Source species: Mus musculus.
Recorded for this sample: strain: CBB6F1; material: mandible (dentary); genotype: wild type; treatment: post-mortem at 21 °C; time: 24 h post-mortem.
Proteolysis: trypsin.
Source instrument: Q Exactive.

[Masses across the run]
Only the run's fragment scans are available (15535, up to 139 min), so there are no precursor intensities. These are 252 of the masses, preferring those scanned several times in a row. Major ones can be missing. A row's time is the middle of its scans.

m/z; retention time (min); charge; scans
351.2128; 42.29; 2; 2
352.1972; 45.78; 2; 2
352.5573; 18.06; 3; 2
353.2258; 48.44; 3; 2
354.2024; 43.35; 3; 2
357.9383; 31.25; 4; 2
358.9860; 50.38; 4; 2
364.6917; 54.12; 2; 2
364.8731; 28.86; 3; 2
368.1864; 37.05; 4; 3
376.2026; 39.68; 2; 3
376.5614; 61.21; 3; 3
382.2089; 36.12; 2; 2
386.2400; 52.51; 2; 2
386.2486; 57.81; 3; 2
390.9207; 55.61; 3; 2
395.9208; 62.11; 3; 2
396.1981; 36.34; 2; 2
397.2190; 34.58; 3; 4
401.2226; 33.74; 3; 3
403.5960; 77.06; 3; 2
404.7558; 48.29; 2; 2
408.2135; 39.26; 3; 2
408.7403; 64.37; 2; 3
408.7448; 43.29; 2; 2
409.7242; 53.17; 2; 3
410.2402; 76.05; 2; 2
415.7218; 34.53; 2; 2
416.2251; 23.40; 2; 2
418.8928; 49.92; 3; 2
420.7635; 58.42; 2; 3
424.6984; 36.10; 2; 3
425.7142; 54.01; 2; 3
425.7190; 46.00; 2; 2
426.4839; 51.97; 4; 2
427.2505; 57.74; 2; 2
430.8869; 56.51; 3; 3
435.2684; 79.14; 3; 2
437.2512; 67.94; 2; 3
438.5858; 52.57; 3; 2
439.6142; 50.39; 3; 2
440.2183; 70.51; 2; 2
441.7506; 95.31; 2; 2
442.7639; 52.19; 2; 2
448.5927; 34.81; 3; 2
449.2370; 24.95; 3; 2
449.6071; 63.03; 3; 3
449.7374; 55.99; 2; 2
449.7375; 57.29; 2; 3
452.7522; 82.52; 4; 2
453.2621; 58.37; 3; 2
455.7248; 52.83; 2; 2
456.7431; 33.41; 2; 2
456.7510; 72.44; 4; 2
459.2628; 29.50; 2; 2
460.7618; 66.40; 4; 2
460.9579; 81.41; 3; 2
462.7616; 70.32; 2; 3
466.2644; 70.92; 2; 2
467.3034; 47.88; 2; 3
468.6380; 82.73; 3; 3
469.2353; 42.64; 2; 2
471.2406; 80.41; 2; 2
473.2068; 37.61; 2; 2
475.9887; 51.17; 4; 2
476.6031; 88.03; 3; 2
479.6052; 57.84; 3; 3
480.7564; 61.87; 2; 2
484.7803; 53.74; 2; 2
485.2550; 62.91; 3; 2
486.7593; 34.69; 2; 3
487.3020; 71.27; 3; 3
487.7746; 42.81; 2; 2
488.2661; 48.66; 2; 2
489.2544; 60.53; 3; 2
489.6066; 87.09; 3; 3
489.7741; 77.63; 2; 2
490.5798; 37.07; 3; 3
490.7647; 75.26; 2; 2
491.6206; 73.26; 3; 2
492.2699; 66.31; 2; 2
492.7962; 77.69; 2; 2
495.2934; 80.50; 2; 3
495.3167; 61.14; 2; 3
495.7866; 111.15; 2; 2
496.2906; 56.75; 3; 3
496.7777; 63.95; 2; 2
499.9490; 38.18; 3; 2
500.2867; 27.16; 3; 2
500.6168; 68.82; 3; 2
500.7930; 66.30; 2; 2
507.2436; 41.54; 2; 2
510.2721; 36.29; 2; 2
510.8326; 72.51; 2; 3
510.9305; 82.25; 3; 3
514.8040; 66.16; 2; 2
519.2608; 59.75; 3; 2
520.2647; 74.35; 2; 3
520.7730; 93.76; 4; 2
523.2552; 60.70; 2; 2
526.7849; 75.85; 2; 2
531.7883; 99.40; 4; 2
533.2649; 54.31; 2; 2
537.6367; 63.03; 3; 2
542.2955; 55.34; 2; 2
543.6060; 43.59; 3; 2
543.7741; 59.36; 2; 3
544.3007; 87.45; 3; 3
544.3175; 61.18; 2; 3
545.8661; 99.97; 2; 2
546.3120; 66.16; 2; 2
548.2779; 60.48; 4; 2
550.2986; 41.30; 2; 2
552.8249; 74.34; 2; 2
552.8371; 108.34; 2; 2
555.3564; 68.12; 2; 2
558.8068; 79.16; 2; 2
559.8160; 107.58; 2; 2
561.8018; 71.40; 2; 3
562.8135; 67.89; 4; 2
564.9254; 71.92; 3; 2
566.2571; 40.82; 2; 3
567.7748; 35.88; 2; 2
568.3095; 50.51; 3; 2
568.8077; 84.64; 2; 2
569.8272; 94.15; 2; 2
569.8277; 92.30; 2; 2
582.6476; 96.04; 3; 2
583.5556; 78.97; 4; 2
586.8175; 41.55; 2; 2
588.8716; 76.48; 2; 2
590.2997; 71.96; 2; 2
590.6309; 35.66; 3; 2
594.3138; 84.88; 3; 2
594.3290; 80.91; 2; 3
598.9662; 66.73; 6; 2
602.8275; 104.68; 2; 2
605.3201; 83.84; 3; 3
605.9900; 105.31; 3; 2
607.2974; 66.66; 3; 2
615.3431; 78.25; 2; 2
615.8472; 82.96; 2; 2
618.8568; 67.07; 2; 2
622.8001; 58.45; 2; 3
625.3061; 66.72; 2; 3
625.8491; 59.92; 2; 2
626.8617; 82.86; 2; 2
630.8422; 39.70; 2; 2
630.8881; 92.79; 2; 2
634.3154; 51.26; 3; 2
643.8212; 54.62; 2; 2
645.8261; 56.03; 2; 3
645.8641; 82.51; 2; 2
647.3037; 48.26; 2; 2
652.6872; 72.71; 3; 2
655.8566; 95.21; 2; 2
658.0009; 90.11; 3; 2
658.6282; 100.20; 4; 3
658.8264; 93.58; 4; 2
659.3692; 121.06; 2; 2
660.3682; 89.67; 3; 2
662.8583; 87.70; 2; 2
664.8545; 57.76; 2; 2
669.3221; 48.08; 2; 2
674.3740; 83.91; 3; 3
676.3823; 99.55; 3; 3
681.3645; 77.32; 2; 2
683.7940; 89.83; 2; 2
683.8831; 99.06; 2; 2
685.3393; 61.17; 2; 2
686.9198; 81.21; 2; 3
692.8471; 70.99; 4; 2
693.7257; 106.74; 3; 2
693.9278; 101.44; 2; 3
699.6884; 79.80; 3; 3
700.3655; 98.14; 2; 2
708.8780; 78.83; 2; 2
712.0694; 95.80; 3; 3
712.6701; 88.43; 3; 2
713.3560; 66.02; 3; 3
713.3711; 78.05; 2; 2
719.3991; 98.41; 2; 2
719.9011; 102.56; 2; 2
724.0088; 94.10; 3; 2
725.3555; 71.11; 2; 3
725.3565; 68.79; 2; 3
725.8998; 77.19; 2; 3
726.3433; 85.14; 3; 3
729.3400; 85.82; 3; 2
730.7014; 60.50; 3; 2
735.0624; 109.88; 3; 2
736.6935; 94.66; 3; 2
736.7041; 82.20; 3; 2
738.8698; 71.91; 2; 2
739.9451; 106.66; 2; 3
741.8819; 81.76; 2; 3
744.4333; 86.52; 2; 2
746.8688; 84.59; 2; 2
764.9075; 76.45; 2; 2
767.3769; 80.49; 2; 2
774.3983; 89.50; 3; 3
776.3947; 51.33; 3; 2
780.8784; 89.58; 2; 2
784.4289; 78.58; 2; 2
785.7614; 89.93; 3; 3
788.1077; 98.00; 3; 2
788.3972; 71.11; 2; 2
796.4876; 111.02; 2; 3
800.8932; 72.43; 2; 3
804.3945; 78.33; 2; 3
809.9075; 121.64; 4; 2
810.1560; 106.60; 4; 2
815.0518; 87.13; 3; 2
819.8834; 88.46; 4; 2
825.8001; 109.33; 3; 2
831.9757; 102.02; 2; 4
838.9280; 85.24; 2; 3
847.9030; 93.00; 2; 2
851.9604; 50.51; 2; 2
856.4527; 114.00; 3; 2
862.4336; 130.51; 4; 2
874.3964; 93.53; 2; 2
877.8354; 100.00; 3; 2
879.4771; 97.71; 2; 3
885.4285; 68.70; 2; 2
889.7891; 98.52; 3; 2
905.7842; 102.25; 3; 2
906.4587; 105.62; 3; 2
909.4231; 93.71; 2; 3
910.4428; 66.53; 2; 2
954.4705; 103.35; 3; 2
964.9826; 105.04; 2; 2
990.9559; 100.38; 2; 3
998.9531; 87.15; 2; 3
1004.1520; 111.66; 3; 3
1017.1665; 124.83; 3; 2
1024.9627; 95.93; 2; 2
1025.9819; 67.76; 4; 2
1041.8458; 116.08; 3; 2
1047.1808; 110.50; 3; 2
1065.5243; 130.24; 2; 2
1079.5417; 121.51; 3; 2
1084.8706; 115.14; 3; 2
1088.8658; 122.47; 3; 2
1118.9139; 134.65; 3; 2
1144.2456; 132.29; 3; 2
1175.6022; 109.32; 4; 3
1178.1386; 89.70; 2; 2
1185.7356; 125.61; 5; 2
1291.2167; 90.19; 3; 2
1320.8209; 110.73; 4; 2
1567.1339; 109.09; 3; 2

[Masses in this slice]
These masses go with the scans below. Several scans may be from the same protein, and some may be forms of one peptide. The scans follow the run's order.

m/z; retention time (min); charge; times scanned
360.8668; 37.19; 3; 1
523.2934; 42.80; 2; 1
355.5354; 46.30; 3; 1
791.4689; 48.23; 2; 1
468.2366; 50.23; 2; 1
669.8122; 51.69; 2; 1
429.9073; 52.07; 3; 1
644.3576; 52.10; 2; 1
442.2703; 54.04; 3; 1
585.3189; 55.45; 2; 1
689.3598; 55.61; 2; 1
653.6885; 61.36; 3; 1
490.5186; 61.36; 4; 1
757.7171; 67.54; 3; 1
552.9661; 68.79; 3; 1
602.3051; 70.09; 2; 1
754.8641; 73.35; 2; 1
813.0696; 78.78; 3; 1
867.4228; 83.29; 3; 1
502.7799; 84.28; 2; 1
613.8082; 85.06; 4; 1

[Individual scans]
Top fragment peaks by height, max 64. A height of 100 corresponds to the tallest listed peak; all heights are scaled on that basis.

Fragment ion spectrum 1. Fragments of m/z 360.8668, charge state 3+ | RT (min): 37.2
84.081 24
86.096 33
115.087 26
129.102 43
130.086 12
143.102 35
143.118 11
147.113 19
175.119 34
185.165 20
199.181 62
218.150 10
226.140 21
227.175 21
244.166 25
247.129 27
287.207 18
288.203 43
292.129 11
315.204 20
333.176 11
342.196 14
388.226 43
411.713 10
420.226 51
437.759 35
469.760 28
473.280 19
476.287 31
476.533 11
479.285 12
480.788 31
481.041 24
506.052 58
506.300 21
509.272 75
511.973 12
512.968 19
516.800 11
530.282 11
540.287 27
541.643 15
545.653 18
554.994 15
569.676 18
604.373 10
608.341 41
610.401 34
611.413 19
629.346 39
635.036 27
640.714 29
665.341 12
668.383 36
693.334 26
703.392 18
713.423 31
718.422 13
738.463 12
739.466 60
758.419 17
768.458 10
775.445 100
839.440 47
Rank 1: AAVGNKM(ox)FVK (90%)
Interpreted peaks:
84.081 24 Imm-K-NH3
86.096 33 unassigned
115.087 26 a2
129.102 43 y1-H2O
130.086 12 y1-NH3
143.102 35 unassigned
143.118 11 unassigned
147.113 19 y1
175.119 34 unassigned
185.165 20 unassigned
199.181 62 unassigned
218.150 10 unassigned
226.140 21 unassigned
227.175 21 unassigned
244.166 25 unassigned
247.129 27 unassigned
287.207 18 unassigned
288.203 43 unassigned
292.129 11 unassigned
315.204 20 unassigned
333.176 11 unassigned
342.196 14 unassigned
388.226 43 y7-CH4SO^2+
411.713 10 y7-NH3^2+
420.226 51 y7^2+
437.759 35 y8-CH4SO^2+
469.760 28 y8^2+
473.280 19 unassigned
476.287 31 y4-CH4SO
476.533 11 unassigned
479.285 12 unassigned
480.788 31 unassigned
481.041 24 unassigned
506.052 58 unassigned
506.300 21 unassigned
509.272 75 unassigned
511.973 12 unassigned
512.968 19 unassigned
516.800 11 unassigned
530.282 11 unassigned
540.287 27 y4
541.643 15 unassigned
545.653 18 unassigned
554.994 15 unassigned
569.676 18 unassigned
604.373 10 unassigned
608.341 41 unassigned
610.401 34 unassigned
611.413 19 unassigned
629.346 39 unassigned
635.036 27 unassigned
640.714 29 unassigned
665.341 12 unassigned
668.383 36 y5
693.334 26 unassigned
703.392 18 unassigned
713.423 31 unassigned
718.422 13 y6-CH4SO
738.463 12 unassigned
739.466 60 unassigned
758.419 17 unassigned
768.458 10 unassigned
775.445 100 y7-CH4SO
839.440 47 y7

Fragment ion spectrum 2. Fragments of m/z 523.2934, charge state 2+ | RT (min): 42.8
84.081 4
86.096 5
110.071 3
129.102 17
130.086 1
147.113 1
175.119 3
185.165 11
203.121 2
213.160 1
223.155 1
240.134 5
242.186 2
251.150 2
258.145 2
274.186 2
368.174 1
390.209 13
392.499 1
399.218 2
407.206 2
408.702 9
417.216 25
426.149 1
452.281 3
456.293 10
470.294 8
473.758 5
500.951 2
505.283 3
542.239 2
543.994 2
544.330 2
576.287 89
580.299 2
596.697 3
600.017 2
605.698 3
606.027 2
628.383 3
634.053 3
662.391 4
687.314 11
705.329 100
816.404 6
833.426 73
Rank 1: VIKEWGTGR (99%)
Interpreted peaks:
84.081 4 Imm-K-NH3
86.096 5 Imm-L/I
110.071 3 unassigned
129.102 17 unassigned
130.086 1 unassigned
147.113 1 unassigned
175.119 3 y1
185.165 11 a2
203.121 2 unassigned
213.160 1 b2
223.155 1 unassigned
240.134 5 internal KE-H2O
242.186 2 internal IK
251.150 2 unassigned
258.145 2 internal KE
274.186 2 unassigned
368.174 1 unassigned
390.209 13 y4
392.499 1 unassigned
399.218 2 unassigned
407.206 2 unassigned
408.702 9 y7-NH3^2+
417.216 25 y7^2+
426.149 1 unassigned
452.281 3 unassigned
456.293 10 unassigned
470.294 8 b4
473.758 5 y8^2+
500.951 2 unassigned
505.283 3 unassigned
542.239 2 unassigned
543.994 2 unassigned
544.330 2 unassigned
576.287 89 y5
580.299 2 unassigned
596.697 3 unassigned
600.017 2 unassigned
605.698 3 unassigned
606.027 2 unassigned
628.383 3 unassigned
634.053 3 unassigned
662.391 4 unassigned
687.314 11 y6-H2O
705.329 100 y6
816.404 6 y7-NH3
833.426 73 y7

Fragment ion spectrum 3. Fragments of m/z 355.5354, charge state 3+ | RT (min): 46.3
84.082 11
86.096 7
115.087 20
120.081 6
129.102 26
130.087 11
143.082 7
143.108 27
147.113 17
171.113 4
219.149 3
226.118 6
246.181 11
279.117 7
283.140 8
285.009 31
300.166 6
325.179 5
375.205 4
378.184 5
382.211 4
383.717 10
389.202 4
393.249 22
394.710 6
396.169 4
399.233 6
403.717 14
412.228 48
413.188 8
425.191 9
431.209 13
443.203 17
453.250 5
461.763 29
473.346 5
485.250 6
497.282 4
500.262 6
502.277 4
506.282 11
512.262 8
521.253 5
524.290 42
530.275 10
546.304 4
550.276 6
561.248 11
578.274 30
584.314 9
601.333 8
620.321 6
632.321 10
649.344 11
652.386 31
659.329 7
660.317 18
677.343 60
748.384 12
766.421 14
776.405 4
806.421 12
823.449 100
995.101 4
Compared with scan 1, the neutral mass is about 15.99 Da lighter. The peaks in common include that scan's y1. Moved by the same mass, divided by the ion's charge: scan 1's y4 to 524.290, y5 to 652.386, y7 to 823.449, y7^2+ to 412.228, y8^2+ to 461.763.
Rank 1: AAVGNKMFVK (99%)
Interpreted peaks:
84.082 11 Imm-K-NH3
86.096 7 unassigned
115.087 20 a2
120.081 6 Imm-F
129.102 26 y1-H2O
130.087 11 y1-NH3
143.082 7 b2
143.108 27 unassigned
147.113 17 y1
171.113 4 internal AV
219.149 3 unassigned
226.118 6 unassigned
246.181 11 y2
279.117 7 internal MF
283.140 8 unassigned
285.009 31 unassigned
300.166 6 internal GNK
325.179 5 unassigned
375.205 4 y6-NH3^2+
378.184 5 internal MFV
382.211 4 unassigned
383.717 10 y6^2+
389.202 4 unassigned
393.249 22 y3
394.710 6 unassigned
396.169 4 unassigned
399.233 6 internal VGNK
403.717 14 y7-NH3^2+
412.228 48 y7^2+
413.188 8 unassigned
425.191 9 unassigned
431.209 13 internal GNKM
443.203 17 unassigned
453.250 5 y8-NH3^2+
461.763 29 y8^2+
473.346 5 unassigned
485.250 6 unassigned
497.282 4 y9^2+
500.262 6 unassigned
502.277 4 unassigned
506.282 11 y4-H2O
512.262 8 unassigned
521.253 5 internal NKMF
524.290 42 y4
530.275 10 unassigned
546.304 4 unassigned
550.276 6 unassigned
561.248 11 unassigned
578.274 30 unassigned
584.314 9 unassigned
601.333 8 unassigned
620.321 6 unassigned
632.321 10 unassigned
649.344 11 unassigned
652.386 31 y5
659.329 7 unassigned
660.317 18 unassigned
677.343 60 unassigned
748.384 12 unassigned
766.421 14 y6
776.405 4 unassigned
806.421 12 y7-NH3
823.449 100 y7
995.101 4 unassigned

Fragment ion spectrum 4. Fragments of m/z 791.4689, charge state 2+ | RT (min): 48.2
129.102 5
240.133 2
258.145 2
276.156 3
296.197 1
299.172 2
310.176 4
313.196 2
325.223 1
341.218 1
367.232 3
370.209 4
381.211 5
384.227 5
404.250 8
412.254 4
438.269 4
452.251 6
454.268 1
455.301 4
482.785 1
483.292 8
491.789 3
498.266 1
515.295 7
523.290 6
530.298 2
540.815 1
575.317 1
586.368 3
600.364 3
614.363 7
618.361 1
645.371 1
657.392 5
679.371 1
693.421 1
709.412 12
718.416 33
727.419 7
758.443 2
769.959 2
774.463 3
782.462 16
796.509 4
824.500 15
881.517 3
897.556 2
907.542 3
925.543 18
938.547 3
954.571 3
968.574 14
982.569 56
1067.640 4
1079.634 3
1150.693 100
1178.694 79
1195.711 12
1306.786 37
Rank 1: VGTTRVPLTGPVKEK (99%)
Interpreted peaks:
129.102 5 a2
240.133 2 b3-H2O
258.145 2 b3
276.156 3 y2
296.197 1 unassigned
299.172 2 unassigned
310.176 4 unassigned
313.196 2 unassigned
325.223 1 internal PVK
341.218 1 unassigned
367.232 3 unassigned
370.209 4 unassigned
381.211 5 unassigned
384.227 5 unassigned
404.250 8 y3
412.254 4 unassigned
438.269 4 unassigned
452.251 6 unassigned
454.268 1 b9-H2O^2+
455.301 4 unassigned
482.785 1 b10-H2O^2+
483.292 8 unassigned
491.789 3 b10^2+
498.266 1 b5-NH3
515.295 7 b5
523.290 6 unassigned
530.298 2 unassigned
540.815 1 unassigned
575.317 1 unassigned
586.368 3 a6
600.364 3 y5
614.363 7 b6
618.361 1 unassigned
645.371 1 unassigned
657.392 5 y6
679.371 1 unassigned
693.421 1 unassigned
709.412 12 b14-H2O^2+
718.416 33 b14^2+
727.419 7 unassigned
758.443 2 y7
769.959 2 unassigned
774.463 3 unassigned
782.462 16 parent-H2O^2+
796.509 4 a8
824.500 15 b8
881.517 3 unassigned
897.556 2 a9
907.542 3 b9-H2O
925.543 18 b9
938.547 3 unassigned
954.571 3 a10
968.574 14 y9
982.569 56 b10
1067.640 4 y10
1079.634 3 b11
1150.693 100 a12
1178.694 79 b12
1195.711 12 unassigned
1306.786 37 b13

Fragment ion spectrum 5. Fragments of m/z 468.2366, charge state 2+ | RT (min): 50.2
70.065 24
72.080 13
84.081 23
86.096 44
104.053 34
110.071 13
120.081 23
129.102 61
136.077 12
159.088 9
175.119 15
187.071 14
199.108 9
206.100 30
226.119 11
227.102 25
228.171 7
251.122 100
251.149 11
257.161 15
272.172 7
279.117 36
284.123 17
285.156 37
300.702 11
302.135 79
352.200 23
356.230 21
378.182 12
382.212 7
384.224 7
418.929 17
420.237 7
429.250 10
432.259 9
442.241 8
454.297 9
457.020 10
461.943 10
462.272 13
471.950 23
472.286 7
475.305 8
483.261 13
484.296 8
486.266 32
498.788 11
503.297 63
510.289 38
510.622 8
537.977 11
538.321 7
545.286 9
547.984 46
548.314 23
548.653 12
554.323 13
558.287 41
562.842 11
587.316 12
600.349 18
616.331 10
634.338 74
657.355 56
Rank 1: MFVKGAPEG (30%)
Interpreted peaks:
70.065 24 Imm-P
72.080 13 Imm-V
84.081 23 Imm-K-NH3
86.096 44 unassigned
104.053 34 Imm-M
110.071 13 unassigned
120.081 23 Imm-F
129.102 61 unassigned
136.077 12 unassigned
159.088 9 unassigned
175.119 15 unassigned
187.071 14 y2-H2O
199.108 9 unassigned
206.100 30 unassigned
226.119 11 internal GAP
227.102 25 unassigned
228.171 7 unassigned
251.122 100 a2
251.149 11 unassigned
257.161 15 internal KGA
272.172 7 unassigned
279.117 36 b2
284.123 17 y3-H2O
285.156 37 unassigned
300.702 11 unassigned
302.135 79 y3
352.200 23 unassigned
356.230 21 internal VKGA
378.182 12 b3
382.212 7 unassigned
384.224 7 unassigned
418.929 17 unassigned
420.237 7 unassigned
429.250 10 unassigned
432.259 9 internal FVKG
442.241 8 unassigned
454.297 9 unassigned
457.020 10 unassigned
461.943 10 unassigned
462.272 13 unassigned
471.950 23 unassigned
472.286 7 unassigned
475.305 8 unassigned
483.261 13 unassigned
484.296 8 unassigned
486.266 32 unassigned
498.788 11 unassigned
503.297 63 unassigned
510.289 38 unassigned
510.622 8 unassigned
537.977 11 unassigned
538.321 7 unassigned
545.286 9 b5-H2O
547.984 46 unassigned
548.314 23 unassigned
548.653 12 unassigned
554.323 13 unassigned
558.287 41 y6
562.842 11 unassigned
587.316 12 unassigned
600.349 18 unassigned
616.331 10 b6-H2O
634.338 74 b6
657.355 56 y7

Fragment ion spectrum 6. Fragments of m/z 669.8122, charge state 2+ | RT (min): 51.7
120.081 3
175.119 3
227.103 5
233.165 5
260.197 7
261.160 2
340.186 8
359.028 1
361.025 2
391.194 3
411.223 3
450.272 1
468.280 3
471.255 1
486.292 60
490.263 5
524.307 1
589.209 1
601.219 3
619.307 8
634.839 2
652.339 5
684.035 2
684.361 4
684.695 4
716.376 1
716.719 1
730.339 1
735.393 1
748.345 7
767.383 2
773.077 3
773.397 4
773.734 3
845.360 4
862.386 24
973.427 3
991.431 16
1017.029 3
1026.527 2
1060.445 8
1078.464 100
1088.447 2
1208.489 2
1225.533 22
Rank 1: IFSENEEVTDR (99%)
Interpreted peaks:
120.081 3 Imm-F
175.119 3 y1
227.103 5 unassigned
233.165 5 a2
260.197 7 unassigned
261.160 2 b2
340.186 8 unassigned
359.028 1 unassigned
361.025 2 unassigned
391.194 3 y3
411.223 3 unassigned
450.272 1 unassigned
468.280 3 unassigned
471.255 1 unassigned
486.292 60 unassigned
490.263 5 y4
524.307 1 unassigned
589.209 1 unassigned
601.219 3 unassigned
619.307 8 y5
634.839 2 unassigned
652.339 5 unassigned
684.035 2 unassigned
684.361 4 unassigned
684.695 4 unassigned
716.376 1 unassigned
716.719 1 unassigned
730.339 1 y6-H2O
735.393 1 unassigned
748.345 7 y6
767.383 2 unassigned
773.077 3 unassigned
773.397 4 unassigned
773.734 3 unassigned
845.360 4 y7-NH3
862.386 24 y7
973.427 3 y8-H2O
991.431 16 y8
1017.029 3 unassigned
1026.527 2 unassigned
1060.445 8 y9-H2O
1078.464 100 y9
1088.447 2 unassigned
1208.489 2 unassigned
1225.533 22 y10

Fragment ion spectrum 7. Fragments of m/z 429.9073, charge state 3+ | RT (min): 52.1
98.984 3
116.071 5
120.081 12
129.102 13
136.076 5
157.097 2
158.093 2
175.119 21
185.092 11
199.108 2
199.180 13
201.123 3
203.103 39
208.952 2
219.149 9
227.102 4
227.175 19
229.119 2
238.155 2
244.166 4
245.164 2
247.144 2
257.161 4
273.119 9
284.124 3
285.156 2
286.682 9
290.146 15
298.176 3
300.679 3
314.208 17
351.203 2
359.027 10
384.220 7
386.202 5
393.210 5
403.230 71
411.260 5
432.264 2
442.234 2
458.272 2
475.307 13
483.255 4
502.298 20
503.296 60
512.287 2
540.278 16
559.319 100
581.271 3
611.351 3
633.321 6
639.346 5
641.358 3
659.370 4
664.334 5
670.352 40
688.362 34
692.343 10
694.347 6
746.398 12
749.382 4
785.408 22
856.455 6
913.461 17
Rank 1: FVKGAPEGVIDR (99%)
Interpreted peaks:
98.984 3 unassigned
116.071 5 unassigned
120.081 12 Imm-F
129.102 13 internal GV-CO
136.076 5 unassigned
157.097 2 internal GV
158.093 2 y1-NH3
175.119 21 y1
185.092 11 unassigned
199.108 2 internal PE-CO
199.180 13 unassigned
201.123 3 internal ID-CO
203.103 39 unassigned
208.952 2 unassigned
219.149 9 a2
227.102 4 internal PE
227.175 19 unassigned
229.119 2 internal ID
238.155 2 unassigned
244.166 4 unassigned
245.164 2 unassigned
247.144 2 b2
257.161 4 internal KGA
273.119 9 y2-NH3
284.124 3 internal PEG
285.156 2 unassigned
286.682 9 unassigned
290.146 15 y2
298.176 3 unassigned
300.679 3 b6^2+
314.208 17 unassigned
351.203 2 unassigned
359.027 10 unassigned
384.220 7 unassigned
386.202 5 y3-NH3
393.210 5 y7^2+
403.230 71 y3
411.260 5 unassigned
432.264 2 b4
442.234 2 unassigned
458.272 2 unassigned
475.307 13 unassigned
483.255 4 unassigned
502.298 20 y4
503.296 60 b5
512.287 2 y10-H2O^2+
540.278 16 unassigned
559.319 100 y5
581.271 3 unassigned
611.351 3 unassigned
633.321 6 unassigned
639.346 5 unassigned
641.358 3 unassigned
659.370 4 unassigned
664.334 5 unassigned
670.352 40 y6-H2O
688.362 34 y6
692.343 10 unassigned
694.347 6 unassigned
746.398 12 unassigned
749.382 4 unassigned
785.408 22 y7
856.455 6 y8
913.461 17 unassigned

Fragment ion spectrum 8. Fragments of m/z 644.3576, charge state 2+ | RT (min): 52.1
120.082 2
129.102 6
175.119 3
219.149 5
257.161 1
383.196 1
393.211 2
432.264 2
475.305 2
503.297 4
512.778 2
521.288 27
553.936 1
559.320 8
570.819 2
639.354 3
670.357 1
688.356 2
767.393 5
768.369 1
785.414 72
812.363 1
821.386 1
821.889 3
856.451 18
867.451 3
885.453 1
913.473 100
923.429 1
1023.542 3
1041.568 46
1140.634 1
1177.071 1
Same neutral mass as scan 7, at another charge and at about the same time. Shared peaks include that scan's b4, b5, y1, y5, y6, y7, y7^2+ and y8.
Rank 1: FVKGAPEGVIDR (99%)
Interpreted peaks:
120.082 2 Imm-F
129.102 6 unassigned
175.119 3 y1
219.149 5 a2
257.161 1 internal KGA
383.196 1 unassigned
393.211 2 y7^2+
432.264 2 b4
475.305 2 a5
503.297 4 b5
512.778 2 y10-NH3^2+
521.288 27 y10^2+
553.936 1 unassigned
559.320 8 y5
570.819 2 y11^2+
639.354 3 unassigned
670.357 1 y6-H2O
688.356 2 y6
767.393 5 unassigned
768.369 1 unassigned
785.414 72 y7
812.363 1 unassigned
821.386 1 unassigned
821.889 3 unassigned
856.451 18 y8
867.451 3 unassigned
885.453 1 unassigned
913.473 100 y9
923.429 1 unassigned
1023.542 3 unassigned
1041.568 46 y10
1140.634 1 y11
1177.071 1 unassigned

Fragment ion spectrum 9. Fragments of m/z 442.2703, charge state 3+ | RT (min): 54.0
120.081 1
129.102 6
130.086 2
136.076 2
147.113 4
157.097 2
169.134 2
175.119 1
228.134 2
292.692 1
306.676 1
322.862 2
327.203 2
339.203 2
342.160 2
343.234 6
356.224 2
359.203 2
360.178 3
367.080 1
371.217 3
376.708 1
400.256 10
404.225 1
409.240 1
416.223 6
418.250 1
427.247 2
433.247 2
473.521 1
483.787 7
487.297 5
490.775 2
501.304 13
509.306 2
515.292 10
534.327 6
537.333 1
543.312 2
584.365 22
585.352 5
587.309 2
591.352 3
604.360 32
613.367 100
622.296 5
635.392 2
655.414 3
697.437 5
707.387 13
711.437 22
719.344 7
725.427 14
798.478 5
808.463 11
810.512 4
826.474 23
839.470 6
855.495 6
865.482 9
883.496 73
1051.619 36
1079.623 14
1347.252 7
Against scan 4, the neutral mass is about 257.13 Da lighter. The peaks in common include scan 4's b5 and b11. Moved by the same mass: that scan's y3 to 147.113 (y1 here), y5 to 343.234 (y3 here), y6 to 400.256 (y4 here), y7 to 501.304 (y5 here), y9 to 711.437 (y7 here).
Rank 1: VGTTRVPLTGPVK (99%)
Interpreted peaks:
120.081 1 unassigned
129.102 6 a2
130.086 2 y1-NH3
136.076 2 unassigned
147.113 4 y1
157.097 2 b2
169.134 2 unassigned
175.119 1 unassigned
228.134 2 unassigned
292.692 1 unassigned
306.676 1 unassigned
322.862 2 unassigned
327.203 2 unassigned
339.203 2 unassigned
342.160 2 unassigned
343.234 6 y3
356.224 2 y7^2+
359.203 2 internal TTR
360.178 3 unassigned
367.080 1 unassigned
371.217 3 unassigned
376.708 1 unassigned
400.256 10 y4
404.225 1 unassigned
409.240 1 unassigned
416.223 6 internal GTTR
418.250 1 unassigned
427.247 2 unassigned
433.247 2 unassigned
473.521 1 unassigned
483.787 7 unassigned
487.297 5 a5
490.775 2 unassigned
501.304 13 y5
509.306 2 unassigned
515.292 10 b5
534.327 6 y10^2+
537.333 1 unassigned
543.312 2 unassigned
584.365 22 unassigned
585.352 5 unassigned
587.309 2 unassigned
591.352 3 unassigned
604.360 32 y12-H2O^2+
613.367 100 y12^2+
622.296 5 unassigned
635.392 2 unassigned
655.414 3 unassigned
697.437 5 unassigned
707.387 13 unassigned
711.437 22 y7
719.344 7 unassigned
725.427 14 unassigned
798.478 5 unassigned
808.463 11 unassigned
810.512 4 y8
826.474 23 unassigned
839.470 6 unassigned
855.495 6 unassigned
865.482 9 unassigned
883.496 73 unassigned
1051.619 36 a11
1079.623 14 b11
1347.252 7 unassigned

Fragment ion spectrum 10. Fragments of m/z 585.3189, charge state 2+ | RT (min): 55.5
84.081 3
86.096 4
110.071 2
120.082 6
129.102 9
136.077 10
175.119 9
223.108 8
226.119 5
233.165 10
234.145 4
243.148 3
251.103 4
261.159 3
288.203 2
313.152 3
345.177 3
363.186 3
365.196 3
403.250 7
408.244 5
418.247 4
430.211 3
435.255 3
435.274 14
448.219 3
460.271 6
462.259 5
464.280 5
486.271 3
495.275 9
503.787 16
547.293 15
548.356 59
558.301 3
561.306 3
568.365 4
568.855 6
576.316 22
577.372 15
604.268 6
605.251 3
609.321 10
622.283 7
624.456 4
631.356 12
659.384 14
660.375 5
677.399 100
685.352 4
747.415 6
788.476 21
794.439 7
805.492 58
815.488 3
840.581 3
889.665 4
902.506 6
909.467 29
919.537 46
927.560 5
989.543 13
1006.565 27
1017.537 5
Rank 1: FIDGKFVESK (65%)
Interpreted peaks:
84.081 3 Imm-K-NH3
86.096 4 Imm-L/I
110.071 2 unassigned
120.082 6 Imm-F
129.102 9 y1-H2O
136.077 10 unassigned
175.119 9 unassigned
223.108 8 unassigned
226.119 5 unassigned
233.165 10 a2
234.145 4 y2
243.148 3 b2-H2O
251.103 4 unassigned
261.159 3 b2
288.203 2 unassigned
313.152 3 unassigned
345.177 3 y3-H2O
363.186 3 y3
365.196 3 unassigned
403.250 7 unassigned
408.244 5 unassigned
418.247 4 unassigned
430.211 3 unassigned
435.255 3 unassigned
435.274 14 unassigned
448.219 3 unassigned
460.271 6 unassigned
462.259 5 y4
464.280 5 unassigned
486.271 3 unassigned
495.275 9 unassigned
503.787 16 unassigned
547.293 15 unassigned
548.356 59 unassigned
558.301 3 unassigned
561.306 3 b5
568.365 4 unassigned
568.855 6 unassigned
576.316 22 parent-H2O^2+
577.372 15 unassigned
604.268 6 unassigned
605.251 3 unassigned
609.321 10 y5
622.283 7 unassigned
624.456 4 unassigned
631.356 12 unassigned
659.384 14 unassigned
660.375 5 unassigned
677.399 100 unassigned
685.352 4 unassigned
747.415 6 unassigned
788.476 21 unassigned
794.439 7 y7
805.492 58 unassigned
815.488 3 unassigned
840.581 3 unassigned
889.665 4 unassigned
902.506 6 unassigned
909.467 29 y8
919.537 46 unassigned
927.560 5 unassigned
989.543 13 unassigned
1006.565 27 unassigned
1017.537 5 unassigned

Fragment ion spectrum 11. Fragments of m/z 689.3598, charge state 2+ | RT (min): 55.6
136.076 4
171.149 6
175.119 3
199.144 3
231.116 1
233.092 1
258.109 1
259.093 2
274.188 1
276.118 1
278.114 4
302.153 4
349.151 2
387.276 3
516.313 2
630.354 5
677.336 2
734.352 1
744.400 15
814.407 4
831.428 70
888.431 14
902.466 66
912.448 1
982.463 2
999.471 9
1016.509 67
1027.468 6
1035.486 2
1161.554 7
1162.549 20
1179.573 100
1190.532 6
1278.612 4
Rank 1: VVYNASNNELVR (99%)
Interpreted peaks:
136.076 4 Imm-Y
171.149 6 a2
175.119 3 y1
199.144 3 b2
231.116 1 unassigned
233.092 1 unassigned
258.109 1 unassigned
259.093 2 unassigned
274.188 1 y2
276.118 1 unassigned
278.114 4 internal YN
302.153 4 unassigned
349.151 2 internal YNA
387.276 3 y3
516.313 2 y4
630.354 5 y5
677.336 2 unassigned
734.352 1 unassigned
744.400 15 y6
814.407 4 y7-NH3
831.428 70 y7
888.431 14 unassigned
902.466 66 y8
912.448 1 unassigned
982.463 2 unassigned
999.471 9 y9-NH3
1016.509 67 y9
1027.468 6 unassigned
1035.486 2 unassigned
1161.554 7 y10-H2O
1162.549 20 y10-NH3
1179.573 100 y10
1190.532 6 unassigned
1278.612 4 unassigned

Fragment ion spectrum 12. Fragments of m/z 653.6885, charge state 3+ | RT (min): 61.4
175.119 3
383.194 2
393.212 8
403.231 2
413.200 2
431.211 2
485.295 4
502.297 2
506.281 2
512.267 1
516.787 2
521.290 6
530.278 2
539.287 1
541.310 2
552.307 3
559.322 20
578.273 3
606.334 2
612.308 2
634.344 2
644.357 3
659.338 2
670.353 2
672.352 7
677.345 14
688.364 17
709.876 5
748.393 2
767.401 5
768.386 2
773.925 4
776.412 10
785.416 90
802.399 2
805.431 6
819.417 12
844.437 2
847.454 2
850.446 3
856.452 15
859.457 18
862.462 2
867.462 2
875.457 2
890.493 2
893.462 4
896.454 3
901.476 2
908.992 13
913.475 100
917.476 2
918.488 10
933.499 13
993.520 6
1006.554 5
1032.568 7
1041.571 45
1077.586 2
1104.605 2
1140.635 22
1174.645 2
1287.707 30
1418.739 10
Against scan 8, the neutral mass is about 671.34 Da heavier. Shared peaks include that scan's y6, y7, y7^2+, y8, y9, y10, y10^2+ and y11. Shifted by that mass: that scan's b5 to 1174.645 (b12 here).
Rank 1: AAVGNKMFVKGAPEGVIDR (99%)
Interpreted peaks:
175.119 3 y1
383.194 2 internal PEGV
393.212 8 y7^2+
403.231 2 y3
413.200 2 unassigned
431.211 2 internal GNKM
485.295 4 unassigned
502.297 2 y4
506.281 2 internal KMFV
512.267 1 unassigned
516.787 2 unassigned
521.290 6 y10^2+
530.278 2 unassigned
539.287 1 unassigned
541.310 2 b6
552.307 3 b11^2+
559.322 20 y5
578.273 3 unassigned
606.334 2 y17^3+
612.308 2 unassigned
634.344 2 unassigned
644.357 3 y12^2+
659.338 2 unassigned
670.353 2 y6-H2O
672.352 7 b7
677.345 14 unassigned
688.364 17 y6
709.876 5 y13^2+
748.393 2 unassigned
767.401 5 y7-H2O
768.386 2 y7-NH3
773.925 4 y14^2+
776.412 10 unassigned
785.416 90 y7
802.399 2 b8-NH3
805.431 6 unassigned
819.417 12 b8
844.437 2 unassigned
847.454 2 unassigned
850.446 3 y16-H2O^2+
856.452 15 y8
859.457 18 y16^2+
862.462 2 unassigned
867.462 2 unassigned
875.457 2 unassigned
890.493 2 a9
893.462 4 unassigned
896.454 3 y9-NH3
901.476 2 unassigned
908.992 13 y17^2+
913.475 100 y9
917.476 2 unassigned
918.488 10 b9
933.499 13 unassigned
993.520 6 unassigned
1006.554 5 unassigned
1032.568 7 unassigned
1041.571 45 y10
1077.586 2 unassigned
1104.605 2 unassigned
1140.635 22 y11
1174.645 2 b12
1287.707 30 y12
1418.739 10 y13

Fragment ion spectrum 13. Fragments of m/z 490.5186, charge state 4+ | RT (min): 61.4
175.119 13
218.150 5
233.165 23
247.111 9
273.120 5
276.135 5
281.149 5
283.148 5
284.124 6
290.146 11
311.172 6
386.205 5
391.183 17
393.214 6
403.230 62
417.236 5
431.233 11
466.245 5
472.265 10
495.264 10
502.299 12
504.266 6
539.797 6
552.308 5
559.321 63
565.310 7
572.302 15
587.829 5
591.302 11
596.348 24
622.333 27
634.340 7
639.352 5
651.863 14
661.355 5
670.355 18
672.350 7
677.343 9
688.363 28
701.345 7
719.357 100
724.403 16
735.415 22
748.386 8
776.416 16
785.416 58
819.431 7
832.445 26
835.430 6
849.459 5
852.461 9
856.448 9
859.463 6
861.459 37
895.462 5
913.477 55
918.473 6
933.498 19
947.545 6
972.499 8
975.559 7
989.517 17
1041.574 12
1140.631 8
Same neutral mass as scan 12, in a different charge state and at about the same time. The peaks in common include scan 12's y6, y7, y7^2+, y8, y9, y10, y11 and y16^2+.
Rank 1: AAVGNKMFVKGAPEGVIDR (99%)
Interpreted peaks:
175.119 13 y1
218.150 5 unassigned
233.165 23 unassigned
247.111 9 unassigned
273.120 5 y2-NH3
276.135 5 unassigned
281.149 5 unassigned
283.148 5 unassigned
284.124 6 internal PEG
290.146 11 y2
311.172 6 unassigned
386.205 5 y3-NH3
391.183 17 unassigned
393.214 6 y7^2+
403.230 62 y3
417.236 5 unassigned
431.233 11 unassigned
466.245 5 unassigned
472.265 10 unassigned
495.264 10 unassigned
502.299 12 y4
504.266 6 unassigned
539.797 6 unassigned
552.308 5 b11^2+
559.321 63 y5
565.310 7 unassigned
572.302 15 unassigned
587.829 5 b12^2+
591.302 11 unassigned
596.348 24 unassigned
622.333 27 unassigned
634.340 7 unassigned
639.352 5 unassigned
651.863 14 unassigned
661.355 5 unassigned
670.355 18 y6-H2O
672.350 7 b7
677.343 9 unassigned
688.363 28 y6
701.345 7 unassigned
719.357 100 unassigned
724.403 16 unassigned
735.415 22 unassigned
748.386 8 unassigned
776.416 16 unassigned
785.416 58 y7
819.431 7 b8
832.445 26 unassigned
835.430 6 unassigned
849.459 5 unassigned
852.461 9 unassigned
856.448 9 y8
859.463 6 y16^2+
861.459 37 unassigned
895.462 5 y9-H2O
913.477 55 y9
918.473 6 b9
933.498 19 unassigned
947.545 6 unassigned
972.499 8 unassigned
975.559 7 unassigned
989.517 17 unassigned
1041.574 12 y10
1140.631 8 y11

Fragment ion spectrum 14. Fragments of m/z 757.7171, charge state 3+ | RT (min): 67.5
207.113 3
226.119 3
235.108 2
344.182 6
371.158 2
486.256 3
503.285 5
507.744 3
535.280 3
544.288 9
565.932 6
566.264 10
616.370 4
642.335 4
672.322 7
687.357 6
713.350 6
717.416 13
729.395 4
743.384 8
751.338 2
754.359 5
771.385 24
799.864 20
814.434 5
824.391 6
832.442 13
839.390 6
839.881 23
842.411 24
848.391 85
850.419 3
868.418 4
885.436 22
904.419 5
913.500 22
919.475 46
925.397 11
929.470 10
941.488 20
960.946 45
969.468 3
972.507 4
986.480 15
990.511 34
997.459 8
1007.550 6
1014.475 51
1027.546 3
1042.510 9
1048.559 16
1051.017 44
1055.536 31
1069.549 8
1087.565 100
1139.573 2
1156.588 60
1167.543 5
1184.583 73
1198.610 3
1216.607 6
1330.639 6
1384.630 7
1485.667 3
Rank 1: AVGWGRTNVNEPASDTLQEVK (99%)
Interpreted peaks:
207.113 3 unassigned
226.119 3 unassigned
235.108 2 unassigned
344.182 6 unassigned
371.158 2 internal PASD
486.256 3 y4-NH3
503.285 5 y4
507.744 3 unassigned
535.280 3 y10-H2O^2+
544.288 9 y10^2+
565.932 6 unassigned
566.264 10 unassigned
616.370 4 y5
642.335 4 unassigned
672.322 7 unassigned
687.357 6 unassigned
713.350 6 unassigned
717.416 13 y6
729.395 4 unassigned
743.384 8 unassigned
751.338 2 unassigned
754.359 5 unassigned
771.385 24 unassigned
799.864 20 unassigned
814.434 5 y7-H2O
824.391 6 unassigned
832.442 13 y7
839.390 6 unassigned
839.881 23 unassigned
842.411 24 unassigned
848.391 85 unassigned
850.419 3 unassigned
868.418 4 unassigned
885.436 22 unassigned
904.419 5 unassigned
913.500 22 a9
919.475 46 y8
925.397 11 unassigned
929.470 10 y17^2+
941.488 20 b9
960.946 45 unassigned
969.468 3 unassigned
972.507 4 y9-H2O
986.480 15 unassigned
990.511 34 y9
997.459 8 unassigned
1007.550 6 unassigned
1014.475 51 unassigned
1027.546 3 a10
1042.510 9 y19-NH3^2+
1048.559 16 unassigned
1051.017 44 y19^2+
1055.536 31 b10
1069.549 8 y10-H2O
1087.565 100 y10
1139.573 2 unassigned
1156.588 60 a11
1167.543 5 b11-NH3
1184.583 73 b11
1198.610 3 y11-H2O
1216.607 6 y11
1330.639 6 y12
1384.630 7 unassigned
1485.667 3 unassigned

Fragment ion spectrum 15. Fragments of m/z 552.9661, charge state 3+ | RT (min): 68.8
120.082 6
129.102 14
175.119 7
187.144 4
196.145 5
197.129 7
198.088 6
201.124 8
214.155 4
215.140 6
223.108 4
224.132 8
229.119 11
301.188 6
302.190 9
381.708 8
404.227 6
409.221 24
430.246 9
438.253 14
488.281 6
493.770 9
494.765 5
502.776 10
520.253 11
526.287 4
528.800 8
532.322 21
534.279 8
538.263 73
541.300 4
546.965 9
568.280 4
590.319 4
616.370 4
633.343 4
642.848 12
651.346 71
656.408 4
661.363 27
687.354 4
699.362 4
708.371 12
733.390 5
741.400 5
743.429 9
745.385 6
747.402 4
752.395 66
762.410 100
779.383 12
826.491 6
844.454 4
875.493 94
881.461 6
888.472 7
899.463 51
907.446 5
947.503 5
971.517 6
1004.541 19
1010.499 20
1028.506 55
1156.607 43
Rank 1: QLMKKEFTLEFSR (99%)
Interpreted peaks:
120.082 6 Imm-F
129.102 14 unassigned
175.119 7 y1
187.144 4 internal TL-CO
196.145 5 unassigned
197.129 7 internal TL-H2O
198.088 6 unassigned
201.124 8 unassigned
214.155 4 a2
215.140 6 internal TL
223.108 4 unassigned
224.132 8 unassigned
229.119 11 unassigned
301.188 6 unassigned
302.190 9 unassigned
381.708 8 unassigned
404.227 6 unassigned
409.221 24 y3
430.246 9 unassigned
438.253 14 unassigned
488.281 6 unassigned
493.770 9 unassigned
494.765 5 b8-H2O^2+
502.776 10 unassigned
520.253 11 y4-H2O
526.287 4 unassigned
528.800 8 unassigned
532.322 21 unassigned
534.279 8 unassigned
538.263 73 y4
541.300 4 unassigned
546.965 9 parent-H2O^3+
568.280 4 unassigned
590.319 4 unassigned
616.370 4 unassigned
633.343 4 unassigned
642.848 12 y10^2+
651.346 71 y5
656.408 4 unassigned
661.363 27 unassigned
687.354 4 unassigned
699.362 4 y11-H2O^2+
708.371 12 y11^2+
733.390 5 unassigned
741.400 5 b6-NH3
743.429 9 unassigned
745.385 6 unassigned
747.402 4 unassigned
752.395 66 y6
762.410 100 unassigned
779.383 12 unassigned
826.491 6 unassigned
844.454 4 unassigned
875.493 94 unassigned
881.461 6 unassigned
888.472 7 b7-NH3
899.463 51 y7
907.446 5 unassigned
947.503 5 unassigned
971.517 6 unassigned
1004.541 19 unassigned
1010.499 20 y8-H2O
1028.506 55 y8
1156.607 43 y9

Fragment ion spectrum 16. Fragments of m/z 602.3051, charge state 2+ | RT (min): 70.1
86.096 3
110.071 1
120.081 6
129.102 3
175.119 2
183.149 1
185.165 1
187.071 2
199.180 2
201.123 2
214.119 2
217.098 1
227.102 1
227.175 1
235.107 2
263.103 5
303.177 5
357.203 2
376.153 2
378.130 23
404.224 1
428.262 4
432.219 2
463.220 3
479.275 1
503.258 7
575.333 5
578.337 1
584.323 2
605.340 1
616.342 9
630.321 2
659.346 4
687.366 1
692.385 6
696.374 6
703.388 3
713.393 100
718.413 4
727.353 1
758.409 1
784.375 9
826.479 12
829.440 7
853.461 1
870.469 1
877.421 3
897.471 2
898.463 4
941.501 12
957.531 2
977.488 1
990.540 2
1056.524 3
Rank 1: FDDLPLAEQR (99%)
Interpreted peaks:
86.096 3 Imm-L/I
110.071 1 unassigned
120.081 6 Imm-F
129.102 3 unassigned
175.119 2 y1
183.149 1 unassigned
185.165 1 unassigned
187.071 2 unassigned
199.180 2 unassigned
201.123 2 unassigned
214.119 2 unassigned
217.098 1 unassigned
227.102 1 unassigned
227.175 1 unassigned
235.107 2 a2
263.103 5 b2
303.177 5 y2
357.203 2 y6^2+
376.153 2 unassigned
378.130 23 b3
404.224 1 unassigned
428.262 4 unassigned
432.219 2 y3
463.220 3 unassigned
479.275 1 unassigned
503.258 7 y4
575.333 5 unassigned
578.337 1 unassigned
584.323 2 unassigned
605.340 1 unassigned
616.342 9 y5
630.321 2 unassigned
659.346 4 unassigned
687.366 1 unassigned
692.385 6 unassigned
696.374 6 y6-NH3
703.388 3 unassigned
713.393 100 y6
718.413 4 unassigned
727.353 1 unassigned
758.409 1 unassigned
784.375 9 unassigned
826.479 12 y7
829.440 7 unassigned
853.461 1 unassigned
870.469 1 unassigned
877.421 3 unassigned
897.471 2 unassigned
898.463 4 unassigned
941.501 12 y8
957.531 2 unassigned
977.488 1 unassigned
990.540 2 unassigned
1056.524 3 y9

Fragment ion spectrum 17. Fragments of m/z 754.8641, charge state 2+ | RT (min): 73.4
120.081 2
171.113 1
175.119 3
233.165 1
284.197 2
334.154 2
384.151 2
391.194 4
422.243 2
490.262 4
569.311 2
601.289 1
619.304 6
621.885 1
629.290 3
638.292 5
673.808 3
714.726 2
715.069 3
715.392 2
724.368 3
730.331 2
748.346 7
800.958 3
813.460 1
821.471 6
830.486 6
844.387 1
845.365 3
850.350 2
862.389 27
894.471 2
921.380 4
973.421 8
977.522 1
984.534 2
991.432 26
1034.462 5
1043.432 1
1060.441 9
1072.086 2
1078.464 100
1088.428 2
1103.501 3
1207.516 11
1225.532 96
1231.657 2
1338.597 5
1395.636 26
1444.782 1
Against scan 6, the neutral mass is about 170.10 Da heavier. The peaks in common include that scan's y3, y4, y5, y6, y7, y8, y9 and y10.
Rank 1: IGIFSENEEVTDR (99%)
Interpreted peaks:
120.081 2 Imm-F
171.113 1 b2
175.119 3 y1
233.165 1 unassigned
284.197 2 b3
334.154 2 unassigned
384.151 2 unassigned
391.194 4 y3
422.243 2 unassigned
490.262 4 y4
569.311 2 unassigned
601.289 1 y5-H2O
619.304 6 y5
621.885 1 unassigned
629.290 3 unassigned
638.292 5 unassigned
673.808 3 unassigned
714.726 2 unassigned
715.069 3 unassigned
715.392 2 unassigned
724.368 3 unassigned
730.331 2 y6-H2O
748.346 7 y6
800.958 3 unassigned
813.460 1 unassigned
821.471 6 unassigned
830.486 6 unassigned
844.387 1 y7-H2O
845.365 3 y7-NH3
850.350 2 unassigned
862.389 27 y7
894.471 2 unassigned
921.380 4 unassigned
973.421 8 y8-H2O
977.522 1 unassigned
984.534 2 unassigned
991.432 26 y8
1034.462 5 unassigned
1043.432 1 unassigned
1060.441 9 unassigned
1072.086 2 unassigned
1078.464 100 y9
1088.428 2 unassigned
1103.501 3 unassigned
1207.516 11 y10-H2O
1225.532 96 y10
1231.657 2 unassigned
1338.597 5 unassigned
1395.636 26 y12
1444.782 1 unassigned

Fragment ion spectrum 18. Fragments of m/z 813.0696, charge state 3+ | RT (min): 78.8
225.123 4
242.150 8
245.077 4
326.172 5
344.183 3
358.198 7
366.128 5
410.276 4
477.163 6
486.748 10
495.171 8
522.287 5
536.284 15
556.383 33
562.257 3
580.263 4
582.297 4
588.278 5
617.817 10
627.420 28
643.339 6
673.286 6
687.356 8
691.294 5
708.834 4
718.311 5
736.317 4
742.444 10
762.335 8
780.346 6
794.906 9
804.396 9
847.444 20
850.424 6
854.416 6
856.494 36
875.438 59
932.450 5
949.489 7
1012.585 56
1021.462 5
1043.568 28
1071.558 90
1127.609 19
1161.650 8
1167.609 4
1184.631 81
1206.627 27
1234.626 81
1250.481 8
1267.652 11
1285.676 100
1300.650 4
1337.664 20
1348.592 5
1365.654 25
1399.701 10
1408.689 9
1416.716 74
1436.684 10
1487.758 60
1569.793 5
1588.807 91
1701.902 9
Rank 1: LQSYDEITAMTGDGVNDAPALKK (99%)
Interpreted peaks:
225.123 4 b2-NH3
242.150 8 b2
245.077 4 internal DE
326.172 5 internal EIT-H2O
344.183 3 internal EIT
358.198 7 unassigned
366.128 5 internal SYD
410.276 4 internal PALK
477.163 6 unassigned
486.748 10 unassigned
495.171 8 internal SYDE
522.287 5 unassigned
536.284 15 unassigned
556.383 33 y5
562.257 3 unassigned
580.263 4 unassigned
582.297 4 unassigned
588.278 5 unassigned
617.817 10 unassigned
627.420 28 y6
643.339 6 y13^2+
673.286 6 unassigned
687.356 8 unassigned
691.294 5 unassigned
708.834 4 unassigned
718.311 5 b6-H2O
736.317 4 b6
742.444 10 y7
762.335 8 unassigned
780.346 6 unassigned
794.906 9 y16^2+
804.396 9 unassigned
847.444 20 unassigned
850.424 6 unassigned
854.416 6 unassigned
856.494 36 y8
875.438 59 unassigned
932.450 5 b8-H2O
949.489 7 unassigned
1012.585 56 y10
1021.462 5 unassigned
1043.568 28 unassigned
1071.558 90 unassigned
1127.609 19 y11
1161.650 8 unassigned
1167.609 4 y12-NH3
1184.631 81 y12
1206.627 27 unassigned
1234.626 81 unassigned
1250.481 8 unassigned
1267.652 11 y13-H2O
1285.676 100 y13
1300.650 4 unassigned
1337.664 20 unassigned
1348.592 5 unassigned
1365.654 25 unassigned
1399.701 10 y14-NH3
1408.689 9 unassigned
1416.716 74 y14
1436.684 10 unassigned
1487.758 60 y15
1569.793 5 unassigned
1588.807 91 y16
1701.902 9 y17

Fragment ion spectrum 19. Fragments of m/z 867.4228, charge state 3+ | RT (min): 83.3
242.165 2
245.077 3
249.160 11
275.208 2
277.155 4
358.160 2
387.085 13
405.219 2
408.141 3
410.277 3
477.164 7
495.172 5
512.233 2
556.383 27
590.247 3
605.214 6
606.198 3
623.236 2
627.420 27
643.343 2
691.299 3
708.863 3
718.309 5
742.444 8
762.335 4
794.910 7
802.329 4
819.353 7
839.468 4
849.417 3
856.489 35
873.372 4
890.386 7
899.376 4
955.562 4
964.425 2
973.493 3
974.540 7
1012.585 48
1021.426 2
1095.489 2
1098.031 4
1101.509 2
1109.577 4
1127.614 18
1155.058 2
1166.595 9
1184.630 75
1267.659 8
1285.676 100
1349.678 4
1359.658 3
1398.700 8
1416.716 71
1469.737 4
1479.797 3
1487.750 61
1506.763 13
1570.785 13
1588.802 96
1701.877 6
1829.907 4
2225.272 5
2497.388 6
Relative to scan 18, this peptide measures about 163.06 Da heavier. Recurring here: scan 18's y12, y13, y13^2+, y14, y15, y16, y16^2+ and y17. Shifted by that mass: scan 18's b2 to 405.219 (b3 here), b6 to 899.376 (b7 here).
Rank 1: YLQSYDEITAMTGDGVNDAPALKK (99%)
Interpreted peaks:
242.165 2 unassigned
245.077 3 internal DE
249.160 11 a2
275.208 2 y2
277.155 4 b2
358.160 2 internal DEI
387.085 13 unassigned
405.219 2 b3
408.141 3 internal YDE
410.277 3 internal PALK
477.164 7 unassigned
495.172 5 internal SYDE
512.233 2 unassigned
556.383 27 y5
590.247 3 unassigned
605.214 6 unassigned
606.198 3 unassigned
623.236 2 unassigned
627.420 27 y6
643.343 2 y13^2+
691.299 3 unassigned
708.863 3 y14^2+
718.309 5 unassigned
742.444 8 y7
762.335 4 unassigned
794.910 7 y16^2+
802.329 4 unassigned
819.353 7 unassigned
839.468 4 y8-NH3
849.417 3 unassigned
856.489 35 y8
873.372 4 unassigned
890.386 7 unassigned
899.376 4 b7
955.562 4 y9
964.425 2 unassigned
973.493 3 y19^2+
974.540 7 unassigned
1012.585 48 y10
1021.426 2 unassigned
1095.489 2 b9-H2O
1098.031 4 unassigned
1101.509 2 unassigned
1109.577 4 unassigned
1127.614 18 y11
1155.058 2 unassigned
1166.595 9 unassigned
1184.630 75 y12
1267.659 8 y13-H2O
1285.676 100 y13
1349.678 4 unassigned
1359.658 3 unassigned
1398.700 8 y14-H2O
1416.716 71 y14
1469.737 4 y15-H2O
1479.797 3 unassigned
1487.750 61 y15
1506.763 13 unassigned
1570.785 13 y16-H2O
1588.802 96 y16
1701.877 6 y17
1829.907 4 unassigned
2225.272 5 unassigned
2497.388 6 unassigned

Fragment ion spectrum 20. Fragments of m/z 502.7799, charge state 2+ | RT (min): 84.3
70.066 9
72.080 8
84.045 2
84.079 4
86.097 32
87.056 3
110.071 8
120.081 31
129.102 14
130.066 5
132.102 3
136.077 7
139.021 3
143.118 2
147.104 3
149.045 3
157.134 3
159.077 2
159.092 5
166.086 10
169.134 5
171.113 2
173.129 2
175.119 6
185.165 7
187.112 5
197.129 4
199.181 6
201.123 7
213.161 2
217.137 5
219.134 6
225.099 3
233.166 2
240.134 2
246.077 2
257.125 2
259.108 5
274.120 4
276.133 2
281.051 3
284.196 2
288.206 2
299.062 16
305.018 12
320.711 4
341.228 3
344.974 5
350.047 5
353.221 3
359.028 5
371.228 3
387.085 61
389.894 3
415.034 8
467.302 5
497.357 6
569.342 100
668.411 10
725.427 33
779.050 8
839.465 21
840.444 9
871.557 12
Rank 1: ALRLDVGNF (95%)
Interpreted peaks:
70.066 9 unassigned
72.080 8 Imm-V
84.045 2 unassigned
84.079 4 unassigned
86.097 32 Imm-L/I
87.056 3 Imm-N
110.071 8 unassigned
120.081 31 Imm-F
129.102 14 unassigned
130.066 5 unassigned
132.102 3 unassigned
136.077 7 unassigned
139.021 3 unassigned
143.118 2 unassigned
147.104 3 unassigned
149.045 3 unassigned
157.134 3 a2
159.077 2 unassigned
159.092 5 unassigned
166.086 10 y1
169.134 5 unassigned
171.113 2 unassigned
173.129 2 unassigned
175.119 6 unassigned
185.165 7 unassigned
187.112 5 unassigned
197.129 4 unassigned
199.181 6 unassigned
201.123 7 unassigned
213.161 2 unassigned
217.137 5 unassigned
219.134 6 unassigned
225.099 3 unassigned
233.166 2 unassigned
240.134 2 unassigned
246.077 2 unassigned
257.125 2 unassigned
259.108 5 unassigned
274.120 4 unassigned
276.133 2 unassigned
281.051 3 unassigned
284.196 2 unassigned
288.206 2 unassigned
299.062 16 unassigned
305.018 12 unassigned
320.711 4 unassigned
341.228 3 b3
344.974 5 unassigned
350.047 5 unassigned
353.221 3 unassigned
359.028 5 unassigned
371.228 3 unassigned
387.085 61 unassigned
389.894 3 unassigned
415.034 8 unassigned
467.302 5 unassigned
497.357 6 unassigned
569.342 100 b5
668.411 10 b6
725.427 33 b7
779.050 8 unassigned
839.465 21 b8
840.444 9 unassigned
871.557 12 unassigned

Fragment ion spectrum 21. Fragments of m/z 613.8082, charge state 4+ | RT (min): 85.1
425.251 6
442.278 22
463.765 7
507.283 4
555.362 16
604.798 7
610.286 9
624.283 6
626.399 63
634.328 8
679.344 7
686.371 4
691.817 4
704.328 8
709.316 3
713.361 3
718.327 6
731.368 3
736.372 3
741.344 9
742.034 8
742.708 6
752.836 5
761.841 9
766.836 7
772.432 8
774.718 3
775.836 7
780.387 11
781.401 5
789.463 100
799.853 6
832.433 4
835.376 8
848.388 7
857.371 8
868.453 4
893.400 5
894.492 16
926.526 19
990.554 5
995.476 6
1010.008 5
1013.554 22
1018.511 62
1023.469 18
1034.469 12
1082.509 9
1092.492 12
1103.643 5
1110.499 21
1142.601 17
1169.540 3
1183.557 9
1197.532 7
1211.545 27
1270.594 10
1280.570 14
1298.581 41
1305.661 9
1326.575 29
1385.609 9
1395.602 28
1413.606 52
Rank 1: IDSTPYRQWYESHYALPLGR (99%)
Interpreted peaks:
425.251 6 y4-NH3
442.278 22 y4
463.765 7 y8^2+
507.283 4 y9^2+
555.362 16 y5
604.798 7 unassigned
610.286 9 unassigned
624.283 6 unassigned
626.399 63 y6
634.328 8 unassigned
679.344 7 y16^3+
686.371 4 unassigned
691.817 4 unassigned
704.328 8 unassigned
709.316 3 unassigned
713.361 3 unassigned
718.327 6 unassigned
731.368 3 internal PYRQW
736.372 3 unassigned
741.344 9 unassigned
742.034 8 y18^3+
742.708 6 unassigned
752.836 5 unassigned
761.841 9 unassigned
766.836 7 unassigned
772.432 8 y7-NH3
774.718 3 unassigned
775.836 7 unassigned
780.387 11 y19^3+
781.401 5 unassigned
789.463 100 y7
799.853 6 unassigned
832.433 4 unassigned
835.376 8 unassigned
848.388 7 unassigned
857.371 8 unassigned
868.453 4 unassigned
893.400 5 unassigned
894.492 16 unassigned
926.526 19 y8
990.554 5 unassigned
995.476 6 unassigned
1010.008 5 y16-NH3^2+
1013.554 22 y9
1018.511 62 y16^2+
1023.469 18 unassigned
1034.469 12 unassigned
1082.509 9 unassigned
1092.492 12 unassigned
1103.643 5 unassigned
1110.499 21 unassigned
1142.601 17 y10
1169.540 3 unassigned
1183.557 9 unassigned
1197.532 7 unassigned
1211.545 27 unassigned
1270.594 10 unassigned
1280.570 14 unassigned
1298.581 41 unassigned
1305.661 9 y11
1326.575 29 unassigned
1385.609 9 unassigned
1395.602 28 unassigned
1413.606 52 unassigned

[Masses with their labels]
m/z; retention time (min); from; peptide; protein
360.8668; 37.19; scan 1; AAVGNKM(ox)FVK; Atp2a1
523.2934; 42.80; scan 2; VIKEWGTGR; Atp2a1
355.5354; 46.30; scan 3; AAVGNKMFVK; Atp2a1
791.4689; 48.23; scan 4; VGTTRVPLTGPVKEK; Atp2a1
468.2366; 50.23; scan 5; MFVKGAPEG (only a guess); Atp2a1 (or a close relative), if the peptide is right
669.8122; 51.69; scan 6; IFSENEEVTDR; Atp2a1
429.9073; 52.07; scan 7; FVKGAPEGVIDR; Atp2a1 (or a close relative)
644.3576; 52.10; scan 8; FVKGAPEGVIDR; Atp2a1 (or a close relative)
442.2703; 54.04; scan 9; VGTTRVPLTGPVK; Atp2a1
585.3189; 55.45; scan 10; FIDGKFVESK (uncertain); Aldh6a1, if the peptide is right
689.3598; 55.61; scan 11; VVYNASNNELVR; Rps8
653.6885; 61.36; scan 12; AAVGNKMFVKGAPEGVIDR; Atp2a1
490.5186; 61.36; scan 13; AAVGNKMFVKGAPEGVIDR; Atp2a1
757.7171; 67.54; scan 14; AVGWGRTNVNEPASDTLQEVK; Cma1
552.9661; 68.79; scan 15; QLMKKEFTLEFSR; Atp2a1 (or a close relative)
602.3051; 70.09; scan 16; FDDLPLAEQR; Atp2a1
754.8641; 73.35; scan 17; IGIFSENEEVTDR; Atp2a1
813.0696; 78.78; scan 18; LQSYDEITAMTGDGVNDAPALKK; Atp2a1
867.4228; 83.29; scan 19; YLQSYDEITAMTGDGVNDAPALKK; Atp2a1
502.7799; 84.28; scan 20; ALRLDVGNF; Rps8
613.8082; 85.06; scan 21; IDSTPYRQWYESHYALPLGR; Rps8

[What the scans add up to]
- Scans 1, 2, 3, 4, 6, 7, 8, 9, 12, 13, 15, 16, 17, 18 and 19: 12 peptides of Sarcoplasmic/endoplasmic reticulum calcium ATPase 1 (Atp2a1, Q8R429). These scans cover residues 477-489, 506-524, 530-544, 548-556, 639-651, 658-667 and 690-713 of its 994 residues. 2 of the peptides could also come from a close relative. Scan 5 may belong here too.
- Scans 11, 20 and 21: 3 peptides of Small ribosomal subunit protein eS8 (Rps8, P62242). These scans cover residues 57-65, 81-92 and 104-123 of its 208 residues.